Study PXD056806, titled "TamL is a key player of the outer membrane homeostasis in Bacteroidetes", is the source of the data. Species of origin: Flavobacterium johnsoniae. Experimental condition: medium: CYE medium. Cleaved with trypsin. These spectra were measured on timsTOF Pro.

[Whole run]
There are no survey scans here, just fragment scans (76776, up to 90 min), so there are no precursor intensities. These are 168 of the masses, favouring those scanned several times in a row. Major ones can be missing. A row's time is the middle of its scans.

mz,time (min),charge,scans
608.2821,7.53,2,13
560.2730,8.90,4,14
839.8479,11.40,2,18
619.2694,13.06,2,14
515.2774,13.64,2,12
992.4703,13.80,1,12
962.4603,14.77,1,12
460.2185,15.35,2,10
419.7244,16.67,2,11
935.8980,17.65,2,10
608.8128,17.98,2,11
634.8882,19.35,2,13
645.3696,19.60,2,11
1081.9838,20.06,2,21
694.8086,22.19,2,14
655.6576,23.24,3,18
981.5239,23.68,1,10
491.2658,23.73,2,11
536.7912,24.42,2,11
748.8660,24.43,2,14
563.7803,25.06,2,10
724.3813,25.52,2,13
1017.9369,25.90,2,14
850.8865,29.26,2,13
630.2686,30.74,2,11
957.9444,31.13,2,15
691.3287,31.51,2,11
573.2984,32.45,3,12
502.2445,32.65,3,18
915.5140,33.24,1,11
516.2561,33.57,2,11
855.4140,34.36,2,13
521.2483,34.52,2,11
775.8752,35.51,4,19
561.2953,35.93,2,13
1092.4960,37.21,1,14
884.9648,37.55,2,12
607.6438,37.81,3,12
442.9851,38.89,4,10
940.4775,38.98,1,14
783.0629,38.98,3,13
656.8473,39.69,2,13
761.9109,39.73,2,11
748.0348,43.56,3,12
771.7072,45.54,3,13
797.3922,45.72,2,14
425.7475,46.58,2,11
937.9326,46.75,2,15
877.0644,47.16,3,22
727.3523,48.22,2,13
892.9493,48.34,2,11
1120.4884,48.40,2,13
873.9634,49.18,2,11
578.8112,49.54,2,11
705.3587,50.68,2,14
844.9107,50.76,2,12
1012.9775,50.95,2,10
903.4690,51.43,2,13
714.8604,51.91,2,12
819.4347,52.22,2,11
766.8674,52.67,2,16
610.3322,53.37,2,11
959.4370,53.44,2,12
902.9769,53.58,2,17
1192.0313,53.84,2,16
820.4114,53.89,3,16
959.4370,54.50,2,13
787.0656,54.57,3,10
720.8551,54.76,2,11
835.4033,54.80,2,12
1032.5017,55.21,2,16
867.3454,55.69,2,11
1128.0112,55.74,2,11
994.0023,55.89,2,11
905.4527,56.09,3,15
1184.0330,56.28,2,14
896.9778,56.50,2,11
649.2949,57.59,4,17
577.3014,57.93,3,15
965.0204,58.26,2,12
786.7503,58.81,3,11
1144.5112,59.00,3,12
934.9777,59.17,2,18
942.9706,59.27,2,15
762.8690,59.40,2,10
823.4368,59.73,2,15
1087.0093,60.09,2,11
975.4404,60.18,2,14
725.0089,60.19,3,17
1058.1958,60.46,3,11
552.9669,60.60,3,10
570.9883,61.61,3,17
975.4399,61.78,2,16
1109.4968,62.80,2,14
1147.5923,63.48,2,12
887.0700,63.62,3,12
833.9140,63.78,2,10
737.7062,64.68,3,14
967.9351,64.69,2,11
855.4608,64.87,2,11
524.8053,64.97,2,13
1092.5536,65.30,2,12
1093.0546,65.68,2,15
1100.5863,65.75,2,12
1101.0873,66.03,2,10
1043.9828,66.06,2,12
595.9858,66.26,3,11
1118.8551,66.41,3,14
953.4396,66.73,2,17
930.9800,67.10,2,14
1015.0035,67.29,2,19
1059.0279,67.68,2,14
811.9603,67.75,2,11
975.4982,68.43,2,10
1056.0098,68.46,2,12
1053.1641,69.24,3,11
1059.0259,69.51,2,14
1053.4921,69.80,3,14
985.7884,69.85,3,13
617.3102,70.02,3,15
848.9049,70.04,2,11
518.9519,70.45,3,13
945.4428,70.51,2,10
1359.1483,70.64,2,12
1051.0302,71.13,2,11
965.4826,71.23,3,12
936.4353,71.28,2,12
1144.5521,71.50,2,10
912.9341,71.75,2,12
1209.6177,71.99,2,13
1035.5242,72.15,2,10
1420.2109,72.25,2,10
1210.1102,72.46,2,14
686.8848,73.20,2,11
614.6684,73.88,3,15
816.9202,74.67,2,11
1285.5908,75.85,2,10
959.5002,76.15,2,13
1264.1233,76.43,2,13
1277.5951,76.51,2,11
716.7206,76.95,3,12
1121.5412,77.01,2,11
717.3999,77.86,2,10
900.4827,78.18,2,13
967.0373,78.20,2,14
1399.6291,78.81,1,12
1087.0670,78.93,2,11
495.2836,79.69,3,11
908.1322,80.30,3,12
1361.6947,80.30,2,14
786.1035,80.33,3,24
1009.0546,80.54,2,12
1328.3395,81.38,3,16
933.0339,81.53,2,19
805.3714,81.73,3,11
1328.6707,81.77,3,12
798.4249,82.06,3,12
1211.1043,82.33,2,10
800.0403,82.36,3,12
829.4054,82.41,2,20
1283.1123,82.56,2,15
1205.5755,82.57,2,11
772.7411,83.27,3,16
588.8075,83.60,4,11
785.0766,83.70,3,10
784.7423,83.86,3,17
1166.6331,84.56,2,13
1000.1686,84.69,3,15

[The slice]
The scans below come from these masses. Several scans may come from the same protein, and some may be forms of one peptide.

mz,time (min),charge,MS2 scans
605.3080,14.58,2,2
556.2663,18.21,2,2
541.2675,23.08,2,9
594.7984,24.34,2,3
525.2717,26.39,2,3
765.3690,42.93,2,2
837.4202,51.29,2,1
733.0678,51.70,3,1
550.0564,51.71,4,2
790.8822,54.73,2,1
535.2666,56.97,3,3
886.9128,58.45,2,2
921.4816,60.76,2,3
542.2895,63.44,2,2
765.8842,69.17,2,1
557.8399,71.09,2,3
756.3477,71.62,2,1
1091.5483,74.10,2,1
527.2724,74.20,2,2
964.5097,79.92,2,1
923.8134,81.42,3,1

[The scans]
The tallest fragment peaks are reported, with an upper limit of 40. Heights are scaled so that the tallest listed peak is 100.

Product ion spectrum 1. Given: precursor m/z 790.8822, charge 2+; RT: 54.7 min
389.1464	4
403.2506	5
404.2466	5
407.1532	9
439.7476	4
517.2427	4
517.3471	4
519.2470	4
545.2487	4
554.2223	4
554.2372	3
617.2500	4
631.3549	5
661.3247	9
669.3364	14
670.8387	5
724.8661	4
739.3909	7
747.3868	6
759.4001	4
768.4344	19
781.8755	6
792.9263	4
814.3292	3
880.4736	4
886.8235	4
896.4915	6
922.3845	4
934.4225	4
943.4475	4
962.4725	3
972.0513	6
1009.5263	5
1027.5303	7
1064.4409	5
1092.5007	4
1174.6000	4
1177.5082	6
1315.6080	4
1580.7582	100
Peaks accounted for: 404.2466 (y4); 768.4344 (y7 +HNL); 896.4915 (y8 +Q); 1027.5303 (y9 +M); 1174.6000 (y10 +F); 669.3364 (y11^2 +Y); 407.1532 (b3 +DQY); 554.2223 (b4 +F); 1177.5082 (b9); 439.7476 (y8-H2O^2); 1009.5263 (y9-H2O); 389.1464 (b3-H2O); 781.8755 (prec-H2O^2)
Interpretation: DQYFMQHNLSLGK (leaning); else DQYFMQHNISLGK (doubtful)
Source protein: SusC-like TonB-dependent receptor (Fjoh_2008, A5FIC5)

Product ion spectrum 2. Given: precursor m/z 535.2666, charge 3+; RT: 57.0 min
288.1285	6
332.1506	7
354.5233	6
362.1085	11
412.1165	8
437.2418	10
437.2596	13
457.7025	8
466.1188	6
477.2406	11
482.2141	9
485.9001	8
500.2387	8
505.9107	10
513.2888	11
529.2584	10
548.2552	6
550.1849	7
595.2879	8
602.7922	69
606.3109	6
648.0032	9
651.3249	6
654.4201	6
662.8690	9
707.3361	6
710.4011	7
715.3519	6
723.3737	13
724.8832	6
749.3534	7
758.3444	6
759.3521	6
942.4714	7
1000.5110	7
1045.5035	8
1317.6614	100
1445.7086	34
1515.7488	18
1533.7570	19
Peaks accounted for: 942.4714 (y7); 529.2584 (y8^2 +D); 602.7922 (y9^2 +F); 1317.6614 (y10 +L); 1445.7086 (y11 +Q); 723.3737 (y11^2); 715.3519 (b12^2); 1515.7488 (y12-NH3)
Interpretation: ASQLFDRDSFYVR (confident)
Source protein: SusC-like TonB-dependent receptor (Fjoh_2008, A5FIC5)

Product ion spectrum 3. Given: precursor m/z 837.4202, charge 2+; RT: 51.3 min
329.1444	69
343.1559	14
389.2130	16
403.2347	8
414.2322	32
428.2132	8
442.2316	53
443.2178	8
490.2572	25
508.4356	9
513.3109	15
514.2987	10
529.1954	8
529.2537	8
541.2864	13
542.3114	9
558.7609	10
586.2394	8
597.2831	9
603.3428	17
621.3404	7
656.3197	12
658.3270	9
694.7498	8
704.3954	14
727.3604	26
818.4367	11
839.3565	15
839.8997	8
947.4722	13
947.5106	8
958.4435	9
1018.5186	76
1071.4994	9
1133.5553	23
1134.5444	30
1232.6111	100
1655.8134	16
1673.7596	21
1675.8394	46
Peaks accounted for: 389.2130 (y3 +NQK); 490.2572 (y4 +T); 603.3428 (y5 +L); 704.3954 (y6 +T); 818.4367 (y7 +N); 947.4722 (y8 +E); 1018.5186 (y9 +A); 1133.5553 (y10 +D); 1232.6111 (y11 +V); 329.1444 (b3 +VND); 442.2316 (b4 +I); 656.3197 (b6 +VD); 727.3604 (b7 +A); 1071.4994 (b10 +ENT); 558.7609 (y10-NH3^2); 414.2322 (a4)
Interpretation: VNDIVDAENTLTNQK (confident)
Source protein: DUF4349 domain-containing protein (SAMN05444388_106126, A0A1M5PZ64)

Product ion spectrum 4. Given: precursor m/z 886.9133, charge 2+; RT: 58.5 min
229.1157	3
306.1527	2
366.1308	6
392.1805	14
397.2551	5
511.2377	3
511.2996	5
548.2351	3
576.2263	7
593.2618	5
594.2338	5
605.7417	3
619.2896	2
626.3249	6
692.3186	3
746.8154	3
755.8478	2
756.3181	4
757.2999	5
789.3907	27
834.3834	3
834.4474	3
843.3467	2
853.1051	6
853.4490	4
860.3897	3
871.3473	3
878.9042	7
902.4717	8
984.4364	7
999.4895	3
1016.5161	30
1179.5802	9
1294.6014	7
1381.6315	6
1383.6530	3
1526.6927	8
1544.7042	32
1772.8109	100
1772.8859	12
Peaks accounted for: 397.2551 (y3 +HLK); 511.2996 (y4 +N); 626.3249 (y5 +D); 789.3907 (y6 +Y); 902.4717 (y7 +I); 1016.5161 (y8 +N); 1179.5802 (y9 +Y); 1294.6014 (y10 +D); 1381.6315 (y11 +S); 1544.7042 (y12 +Y); 229.1157 (b2 +DL); 392.1805 (b3 +Y); 594.2338 (b5 +SD); 757.2999 (b6 +Y); 871.3473 (b7 +N); 984.4364 (b8 +I); 999.4895 (y8-NH3); 1526.6927 (y12-H2O); 576.2263 (b5-H2O); 843.3467 (a7); 1772.8109 (prec); 366.1308 (internal YSD)
Interpretation: DLYSDYNIYDNHLK (confident)
Source protein: CarboxypepD_reg-like domain-containing protein (SAMN05444388_101465, A0A1M5GLI3)

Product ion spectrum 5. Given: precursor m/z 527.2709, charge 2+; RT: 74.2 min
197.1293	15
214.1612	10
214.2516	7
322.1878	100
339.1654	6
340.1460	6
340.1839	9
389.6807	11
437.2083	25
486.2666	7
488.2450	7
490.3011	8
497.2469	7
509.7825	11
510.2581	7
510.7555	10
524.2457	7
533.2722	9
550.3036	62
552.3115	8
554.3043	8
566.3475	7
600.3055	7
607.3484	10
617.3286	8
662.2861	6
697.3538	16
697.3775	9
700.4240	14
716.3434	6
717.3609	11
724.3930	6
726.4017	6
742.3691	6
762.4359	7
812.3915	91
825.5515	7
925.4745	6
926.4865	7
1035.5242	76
Peaks accounted for: 322.1878 (y2 +FR); 437.2083 (y3 +D); 550.3036 (y4 +L); 697.3775 (y5 +F); 812.3915 (y6 +D); 925.4745 (y7 +I); 617.3286 (b5); 533.2722 (y4-NH3); 340.1839 (y5-H2O^2); 339.1654 (b3-H2O); 340.1460 (b3-NH3); 600.3055 (b5-NH3)
Interpretation: QIDFLDFR (confident)
Source protein: DUF4349 domain-containing protein (SAMN05444388_106126, A0A1M5PZ64)

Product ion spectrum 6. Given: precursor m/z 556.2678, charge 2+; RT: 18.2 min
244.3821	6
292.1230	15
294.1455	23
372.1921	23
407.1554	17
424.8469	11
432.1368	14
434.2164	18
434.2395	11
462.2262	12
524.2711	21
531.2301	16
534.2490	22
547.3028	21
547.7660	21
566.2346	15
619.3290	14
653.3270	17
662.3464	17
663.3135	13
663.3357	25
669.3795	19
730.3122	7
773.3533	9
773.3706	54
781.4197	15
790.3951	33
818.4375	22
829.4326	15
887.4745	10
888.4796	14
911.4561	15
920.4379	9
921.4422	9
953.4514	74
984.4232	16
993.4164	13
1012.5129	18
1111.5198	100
Peaks accounted for: 434.2164 (y4); 547.3028 (y5 +I); 662.3464 (y6 +D); 790.3951 (y7 +Q); 953.4514 (y8 +Y); 773.3706 (y7-NH3); 294.1455 (a3); 1111.5198 (prec); 407.1554 (internal YQD)
Interpretation: TGYQDISAEK (confident)
Source protein: SusC-like TonB-dependent receptor (Fjoh_2008, A5FIC5)

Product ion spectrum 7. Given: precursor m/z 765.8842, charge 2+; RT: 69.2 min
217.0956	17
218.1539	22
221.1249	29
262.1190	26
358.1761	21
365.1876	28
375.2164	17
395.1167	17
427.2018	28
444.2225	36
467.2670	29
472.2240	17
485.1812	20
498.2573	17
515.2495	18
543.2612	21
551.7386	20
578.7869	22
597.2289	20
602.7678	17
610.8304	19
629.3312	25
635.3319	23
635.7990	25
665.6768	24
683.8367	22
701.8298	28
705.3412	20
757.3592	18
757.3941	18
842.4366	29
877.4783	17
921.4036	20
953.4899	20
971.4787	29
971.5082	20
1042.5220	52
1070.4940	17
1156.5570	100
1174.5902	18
Peaks accounted for: 218.1539 (y2 +AK); 629.3312 (y5 +YTF); 842.4366 (y7 +NV); 971.4787 (y8 +E); 1042.5220 (y9 +A); 1156.5570 (y10 +N); 578.7869 (y10^2); 635.3319 (y11^2 +L); 262.1190 (b2 +FN); 953.4899 (y8-H2O); 683.8367 (y12-NH3^2); 358.1761 (b3-NH3); 472.2240 (b4-NH3); 543.2612 (b5-NH3); 757.3592 (prec-NH3^2)
Interpretation: FNLNAENVYTFAK (confident)
Source protein: SusC-like TonB-dependent receptor (Fjoh_2008, A5FIC5)

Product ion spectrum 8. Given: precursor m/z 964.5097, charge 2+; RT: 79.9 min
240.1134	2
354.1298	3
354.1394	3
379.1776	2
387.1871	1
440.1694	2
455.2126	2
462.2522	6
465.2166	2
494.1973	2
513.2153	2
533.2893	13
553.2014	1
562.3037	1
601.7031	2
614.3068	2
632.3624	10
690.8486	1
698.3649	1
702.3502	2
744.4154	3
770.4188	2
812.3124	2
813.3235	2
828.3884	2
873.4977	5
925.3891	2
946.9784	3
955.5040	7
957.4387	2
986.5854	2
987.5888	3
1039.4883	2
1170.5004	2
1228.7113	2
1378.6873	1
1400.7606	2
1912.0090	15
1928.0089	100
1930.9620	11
Peaks accounted for: 462.2522 (y4); 533.2893 (y5 +A); 632.3624 (y6 +V); 873.4977 (y8 +QL); 986.5854 (y9 +L); 1228.7113 (y11 +EL); 770.4188 (y15-H2O^2); 354.1394 (b4-NH3); 812.3124 (b9-NH3); 925.3891 (b10-NH3); 1378.6873 (b14-NH3); 955.5040 (prec-H2O^2); 1928.0089 (prec); 387.1871 (internal AEVS)
Interpretation: QQGGASGNELLQLVAEVSK (fairly confident)
Source protein: BatD-like protein (Fjoh_0722, A5FM14)

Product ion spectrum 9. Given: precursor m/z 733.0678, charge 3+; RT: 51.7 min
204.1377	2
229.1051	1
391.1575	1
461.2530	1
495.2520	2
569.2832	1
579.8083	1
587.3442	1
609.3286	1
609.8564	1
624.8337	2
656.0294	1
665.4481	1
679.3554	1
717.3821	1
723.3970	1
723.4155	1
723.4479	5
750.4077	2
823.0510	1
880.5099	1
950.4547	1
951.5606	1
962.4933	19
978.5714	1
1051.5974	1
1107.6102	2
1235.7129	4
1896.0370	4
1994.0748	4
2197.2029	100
Peaks accounted for: 204.1377 (y2 +GK); 962.4933 (y10); 624.8337 (y13^2 +TGK); 723.4479 (b7); 1107.6102 (b11); 1235.7129 (b12 +K); 1994.0748 (b20); 609.8564 (b12-NH3^2); 2197.2029 (prec)
Interpretation: GISVRPLPETGKPEGFTGAVGK (tentative)
Source protein: BatD-like protein (Fjoh_0722, A5FM14), if the peptide is right

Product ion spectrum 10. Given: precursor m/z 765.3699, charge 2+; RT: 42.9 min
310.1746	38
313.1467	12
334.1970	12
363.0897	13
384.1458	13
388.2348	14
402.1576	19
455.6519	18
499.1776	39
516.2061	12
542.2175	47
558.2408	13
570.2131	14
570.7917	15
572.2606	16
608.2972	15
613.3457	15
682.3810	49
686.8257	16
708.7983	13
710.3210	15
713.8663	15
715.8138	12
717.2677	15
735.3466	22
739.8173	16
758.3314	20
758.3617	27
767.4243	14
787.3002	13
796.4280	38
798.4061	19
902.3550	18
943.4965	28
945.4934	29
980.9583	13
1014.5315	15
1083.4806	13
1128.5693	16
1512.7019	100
Peaks accounted for: 310.1746 (y2 +YK); 682.3810 (y6); 796.4280 (y7 +N); 943.4965 (y8 +F); 1014.5315 (y9 +A); 1128.5693 (y10 +N); 402.1576 (b4); 516.2061 (b5 +N); 384.1458 (b4-H2O); 499.1776 (b5-NH3); 570.2131 (b6-NH3); 902.3550 (b9-NH3)
Interpretation: ASENNAFNASITYK (fairly confident)
Source protein: SusC-like TonB-dependent receptor (Fjoh_2008, A5FIC5)

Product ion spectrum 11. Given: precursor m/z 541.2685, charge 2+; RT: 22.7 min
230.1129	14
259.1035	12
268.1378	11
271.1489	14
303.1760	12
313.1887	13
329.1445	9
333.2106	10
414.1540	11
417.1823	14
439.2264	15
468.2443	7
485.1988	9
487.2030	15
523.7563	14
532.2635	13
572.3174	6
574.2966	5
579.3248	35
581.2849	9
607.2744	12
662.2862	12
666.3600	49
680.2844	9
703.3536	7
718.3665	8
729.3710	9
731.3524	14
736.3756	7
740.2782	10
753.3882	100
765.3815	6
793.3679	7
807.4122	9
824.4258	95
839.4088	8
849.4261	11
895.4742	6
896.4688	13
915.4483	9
Peaks accounted for: 303.1760 (y3 +GAR); 579.3248 (y5 +IY); 666.3600 (y6 +S); 753.3882 (y7 +S); 824.4258 (y8 +A); 895.4742 (y9 +A); 329.1445 (b4); 736.3756 (y7-NH3); 807.4122 (y8-NH3); 439.2264 (y9-H2O^2); 485.1988 (b6-H2O); 230.1129 (a3); 532.2635 (prec-H2O^2)
Interpretation: DAAASSIYGAR (confident)
Source protein: SusC-like TonB-dependent receptor (Fjoh_2008, A5FIC5)

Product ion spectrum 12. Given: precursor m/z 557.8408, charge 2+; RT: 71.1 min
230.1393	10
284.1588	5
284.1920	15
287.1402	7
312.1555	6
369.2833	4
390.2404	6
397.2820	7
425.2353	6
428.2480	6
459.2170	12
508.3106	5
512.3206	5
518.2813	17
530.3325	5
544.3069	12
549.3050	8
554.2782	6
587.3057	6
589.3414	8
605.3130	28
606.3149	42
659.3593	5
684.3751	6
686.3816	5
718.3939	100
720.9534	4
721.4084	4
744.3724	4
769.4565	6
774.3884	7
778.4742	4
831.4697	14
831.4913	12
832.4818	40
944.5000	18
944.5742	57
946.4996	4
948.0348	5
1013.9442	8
Peaks accounted for: 518.2813 (y4); 605.3130 (y5 +S); 718.3939 (y6 +I); 831.4913 (y7 +I); 944.5742 (y8 +L); 284.1920 (b3 +AVL); 397.2820 (b4 +I); 587.3057 (y5-H2O); 369.2833 (a4)
Interpretation: AVLIISELEK (confident)
Source protein: BatD-like protein (Fjoh_0722, A5FM14)

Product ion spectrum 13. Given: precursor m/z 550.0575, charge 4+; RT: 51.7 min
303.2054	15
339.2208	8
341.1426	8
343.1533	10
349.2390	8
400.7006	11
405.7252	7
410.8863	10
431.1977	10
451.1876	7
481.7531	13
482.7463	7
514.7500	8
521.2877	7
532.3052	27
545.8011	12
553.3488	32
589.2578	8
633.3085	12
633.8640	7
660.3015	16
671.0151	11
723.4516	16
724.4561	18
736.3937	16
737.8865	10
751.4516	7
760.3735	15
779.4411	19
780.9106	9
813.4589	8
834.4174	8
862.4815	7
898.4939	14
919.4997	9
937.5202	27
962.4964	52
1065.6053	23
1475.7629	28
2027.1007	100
Peaks accounted for: 303.2054 (y3 +VGK); 532.3052 (y6 +TGA); 736.3937 (y8 +GF); 962.4964 (y10 +PE); 481.7531 (y10^2); 545.8011 (y11^2 +K); 737.8865 (y15^2); 2027.1007 (y20); 723.4516 (b7); 431.1977 (internal PEGF)
Interpretation: GISVRPLPETGKPEGFTGAVGK (fairly confident)
Source protein: BatD-like protein (Fjoh_0722, A5FM14)

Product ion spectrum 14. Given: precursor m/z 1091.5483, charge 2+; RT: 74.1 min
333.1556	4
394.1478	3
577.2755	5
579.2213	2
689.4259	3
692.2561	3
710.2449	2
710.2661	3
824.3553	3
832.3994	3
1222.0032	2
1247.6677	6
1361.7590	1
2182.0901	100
Peaks accounted for: 689.4259 (y7); 394.1478 (b3 +DMF); 579.2213 (b5 +GQ); 710.2661 (b6 +M); 692.2561 (b6-H2O); 2182.0901 (prec)
Interpretation: DMFGQMIIAEDNKIVTTGAK (tentative)
Source protein: BatD-like protein (Fjoh_0722, A5FM14), if the peptide is right

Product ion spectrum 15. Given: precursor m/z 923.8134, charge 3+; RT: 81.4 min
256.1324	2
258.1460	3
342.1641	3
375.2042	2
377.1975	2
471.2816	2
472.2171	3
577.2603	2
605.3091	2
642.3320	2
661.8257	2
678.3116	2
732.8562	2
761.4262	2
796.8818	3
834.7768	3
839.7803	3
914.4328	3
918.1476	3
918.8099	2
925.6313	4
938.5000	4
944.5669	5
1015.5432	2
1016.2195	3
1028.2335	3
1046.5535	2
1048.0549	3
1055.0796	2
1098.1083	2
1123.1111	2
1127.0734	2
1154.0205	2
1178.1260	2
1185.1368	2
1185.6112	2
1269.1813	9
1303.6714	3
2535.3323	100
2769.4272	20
Peaks accounted for: 605.3091 (y5); 944.5669 (y8 +LII); 1046.5535 (y18^2); 2535.3323 (y23); 1303.6714 (y24^2 +A); 577.2603 (b6); 678.3116 (b7 +T); 258.1460 (y2-H2O); 472.2171 (b5-H2O); 918.1476 (prec-NH3^3); 2769.4272 (prec)
Interpretation: YAPASSTSIQQDYDKAVLIISELEK (fairly confident)
Source protein: BatD-like protein (Fjoh_0722, A5FM14)

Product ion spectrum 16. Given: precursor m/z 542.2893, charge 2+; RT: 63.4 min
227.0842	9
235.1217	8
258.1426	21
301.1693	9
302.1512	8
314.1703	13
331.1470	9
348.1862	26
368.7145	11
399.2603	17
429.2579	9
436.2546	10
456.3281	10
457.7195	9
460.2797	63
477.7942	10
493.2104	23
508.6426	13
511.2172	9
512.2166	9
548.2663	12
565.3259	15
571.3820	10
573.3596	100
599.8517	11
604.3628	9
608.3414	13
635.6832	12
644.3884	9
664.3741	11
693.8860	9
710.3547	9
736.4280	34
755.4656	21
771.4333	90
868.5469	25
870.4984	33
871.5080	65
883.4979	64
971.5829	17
Peaks accounted for: 460.2797 (y4); 573.3596 (y5 +I); 736.4280 (y6 +Y); 368.7145 (y6^2); 883.4979 (y7 +F); 511.2172 (b4); 258.1426 (y2-H2O); 493.2104 (b4-H2O); 314.1703 (internal ALE)
Interpretation: EAFYIALEK (confident)
Source protein: BatD-like protein (Fjoh_0722, A5FM14)

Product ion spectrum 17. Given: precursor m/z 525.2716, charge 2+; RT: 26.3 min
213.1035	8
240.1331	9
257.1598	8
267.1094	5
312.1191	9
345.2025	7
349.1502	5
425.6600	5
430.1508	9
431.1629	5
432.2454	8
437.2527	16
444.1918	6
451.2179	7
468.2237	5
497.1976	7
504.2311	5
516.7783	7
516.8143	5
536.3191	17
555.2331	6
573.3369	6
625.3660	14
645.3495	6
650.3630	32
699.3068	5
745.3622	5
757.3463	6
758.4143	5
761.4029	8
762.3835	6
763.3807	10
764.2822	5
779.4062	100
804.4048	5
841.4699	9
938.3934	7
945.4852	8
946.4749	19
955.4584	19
Peaks accounted for: 437.2527 (y3 +YVR); 536.3191 (y4 +V); 650.3630 (y5 +N); 779.4062 (y6 +E); 257.1598 (y2-NH3); 761.4029 (y6-H2O); 762.3835 (y6-NH3); 497.1976 (b5-NH3)
Interpretation: NGVENVYVR (confident)
Source protein: PIN domain-containing protein (Fjoh_3658, A5FDQ3)

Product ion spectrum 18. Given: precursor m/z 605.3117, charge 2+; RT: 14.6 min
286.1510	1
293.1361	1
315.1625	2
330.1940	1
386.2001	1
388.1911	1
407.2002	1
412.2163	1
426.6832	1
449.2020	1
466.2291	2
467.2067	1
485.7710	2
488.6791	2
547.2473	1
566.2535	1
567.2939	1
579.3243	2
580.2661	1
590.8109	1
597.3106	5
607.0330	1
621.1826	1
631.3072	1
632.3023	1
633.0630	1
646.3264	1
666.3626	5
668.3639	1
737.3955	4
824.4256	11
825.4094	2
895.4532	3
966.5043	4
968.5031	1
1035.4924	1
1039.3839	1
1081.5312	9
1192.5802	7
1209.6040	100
Relative to scan 11, this peptide measures about 128.09 Da heavier. The peaks in common include scan 11's y5, y6 and y8.
Peaks accounted for: 579.3243 (y5); 666.3626 (y6 +S); 824.4256 (y8 +AS); 895.4532 (y9 +A); 966.5043 (y10 +A); 1081.5312 (y11 +D); 315.1625 (b3 +KDA); 386.2001 (b4 +A); 631.3072 (b7 +ASS); 1035.4924 (b11); 286.1510 (y3-NH3)
Interpretation: KDAAASSIYGAR (confident)
Source protein: SusC-like TonB-dependent receptor (Fjoh_2008, A5FIC5)

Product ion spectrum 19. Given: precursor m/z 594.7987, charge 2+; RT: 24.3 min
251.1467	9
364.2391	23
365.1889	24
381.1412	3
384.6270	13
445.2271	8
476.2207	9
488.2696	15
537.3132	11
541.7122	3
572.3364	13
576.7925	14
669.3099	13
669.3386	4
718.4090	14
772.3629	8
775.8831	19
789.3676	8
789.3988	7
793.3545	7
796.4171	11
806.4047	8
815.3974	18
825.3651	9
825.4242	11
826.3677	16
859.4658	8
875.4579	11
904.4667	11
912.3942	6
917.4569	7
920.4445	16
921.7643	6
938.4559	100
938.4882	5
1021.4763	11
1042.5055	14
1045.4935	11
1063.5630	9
Peaks accounted for: 365.1889 (y3 +MSK); 825.3651 (y7); 938.4559 (y8 +I); 251.1467 (b2 +LH); 364.2391 (b3 +I); 1042.5055 (b9); 476.2207 (y4-H2O); 920.4445 (y8-H2O); 806.4047 (b7-H2O)
Interpretation: LHIETTEMSK (fairly confident)
Source protein: BatD-like protein (Fjoh_0722, A5FM14)

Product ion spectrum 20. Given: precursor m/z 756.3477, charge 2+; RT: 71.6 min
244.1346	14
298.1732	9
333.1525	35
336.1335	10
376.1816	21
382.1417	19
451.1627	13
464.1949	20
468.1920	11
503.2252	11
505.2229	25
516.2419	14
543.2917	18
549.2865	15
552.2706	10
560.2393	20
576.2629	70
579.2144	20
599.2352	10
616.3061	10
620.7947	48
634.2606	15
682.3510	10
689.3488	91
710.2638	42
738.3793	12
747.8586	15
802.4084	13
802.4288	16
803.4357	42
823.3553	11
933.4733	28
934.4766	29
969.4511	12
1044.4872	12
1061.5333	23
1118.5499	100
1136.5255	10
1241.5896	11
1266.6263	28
Peaks accounted for: 376.1816 (y3 +DNK); 505.2229 (y4 +E); 576.2629 (y5 +A); 689.3488 (y6 +I); 802.4288 (y7 +I); 933.4733 (y8 +M); 1061.5333 (y9 +Q); 1118.5499 (y10 +G); 451.1627 (b4); 579.2144 (b5 +Q); 710.2638 (b6 +M); 823.3553 (b7 +I); 1136.5255 (b10 +IAE); 1044.4872 (y9-NH3); 464.1949 (internal MFGQ); 934.4766 (y8 13C)
Interpretation: DMFGQMIIAEDNK (confident)
Source protein: BatD-like protein (Fjoh_0722, A5FM14)

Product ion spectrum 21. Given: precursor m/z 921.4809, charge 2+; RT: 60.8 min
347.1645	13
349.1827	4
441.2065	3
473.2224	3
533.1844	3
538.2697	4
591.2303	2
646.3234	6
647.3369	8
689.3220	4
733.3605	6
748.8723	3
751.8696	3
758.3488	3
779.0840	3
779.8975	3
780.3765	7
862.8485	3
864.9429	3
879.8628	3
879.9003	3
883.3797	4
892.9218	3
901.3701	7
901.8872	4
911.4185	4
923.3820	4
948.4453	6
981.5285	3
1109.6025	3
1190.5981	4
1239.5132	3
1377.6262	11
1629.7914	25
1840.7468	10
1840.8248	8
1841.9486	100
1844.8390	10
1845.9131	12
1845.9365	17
Peaks accounted for: 347.1645 (y3 +N[+0.9840]GR); 646.3234 (y5 +WI); 733.3605 (y6 +S); 948.4453 (y8 +SQ); 779.8975 (y14^2); 1629.7914 (y15 +A); 864.9429 (y16^2 +V); 981.5285 (b10); 1109.6025 (b11 +Q); 1841.9486 (prec); 441.2065 (internal PSQQ)
Interpretation: LVAGPSQQISQSWIN[+0.9840]GR (fairly confident)
Source protein: BatD-like protein (Fjoh_0722, A5FM14)

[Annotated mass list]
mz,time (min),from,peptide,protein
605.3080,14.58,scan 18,KDAAASSIYGAR,SusC-like TonB-dependent receptor (A5FIC5)
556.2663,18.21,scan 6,TGYQDISAEK,SusC-like TonB-dependent receptor (A5FIC5)
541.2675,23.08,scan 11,DAAASSIYGAR,SusC-like TonB-dependent receptor (A5FIC5)
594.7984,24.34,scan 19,LHIETTEMSK,BatD-like protein (A5FM14)
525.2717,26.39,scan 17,NGVENVYVR,PIN domain-containing protein (A5FDQ3)
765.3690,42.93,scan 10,ASENNAFNASITYK,SusC-like TonB-dependent receptor (A5FIC5)
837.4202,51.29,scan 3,VNDIVDAENTLTNQK,DUF4349 domain-containing protein (A0A1M5PZ64)
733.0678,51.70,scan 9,GISVRPLPETGKPEGFTGAVGK (uncertain),"BatD-like protein (A5FM14), if the peptide is right"
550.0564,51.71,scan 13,GISVRPLPETGKPEGFTGAVGK,BatD-like protein (A5FM14)
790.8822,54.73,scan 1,DQYFMQHNLSLGK (I or L uncertain),SusC-like TonB-dependent receptor (A5FIC5)
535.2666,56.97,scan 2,ASQLFDRDSFYVR,SusC-like TonB-dependent receptor (A5FIC5)
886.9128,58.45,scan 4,DLYSDYNIYDNHLK,CarboxypepD_reg-like domain-containing protein (A0A1M5GLI3)
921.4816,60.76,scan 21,LVAGPSQQISQSWIN[+0.9840]GR,BatD-like protein (A5FM14)
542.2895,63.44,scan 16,EAFYIALEK,BatD-like protein (A5FM14)
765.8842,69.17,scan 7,FNLNAENVYTFAK,SusC-like TonB-dependent receptor (A5FIC5)
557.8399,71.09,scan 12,AVLIISELEK,BatD-like protein (A5FM14)
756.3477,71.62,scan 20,DMFGQMIIAEDNK,BatD-like protein (A5FM14)
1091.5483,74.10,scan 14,DMFGQMIIAEDNKIVTTGAK (uncertain),"BatD-like protein (A5FM14), if the peptide is right"
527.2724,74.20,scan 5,QIDFLDFR,DUF4349 domain-containing protein (A0A1M5PZ64)
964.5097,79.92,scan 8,QQGGASGNELLQLVAEVSK,BatD-like protein (A5FM14)
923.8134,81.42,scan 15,YAPASSTSIQQDYDKAVLIISELEK,BatD-like protein (A5FM14)

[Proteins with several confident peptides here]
- Scans 1, 2, 6, 7, 10, 11 and 18: 7 peptides of SusC-like TonB-dependent receptor (Fjoh_2008, A5FIC5). These scans cover residues 222-231, 320-331, 453-479, 628-640 and 1162-1174 of its 1198 residues.
- Scans 3 and 5: 2 peptides of DUF4349 domain-containing protein (SAMN05444388_106126, A0A1M5PZ64). These scans cover residues 149-156 and 195-209 of its 304 residues.
- Scans 8, 12, 13, 15, 16, 19, 20 and 21: 8 peptides of BatD-like protein (Fjoh_0722, A5FM14). These scans cover residues 59-75, 132-150, 245-257, 265-286, 498-506, 516-525 and 557-581 of its 584 residues. Scans 9 and 14 may belong here too.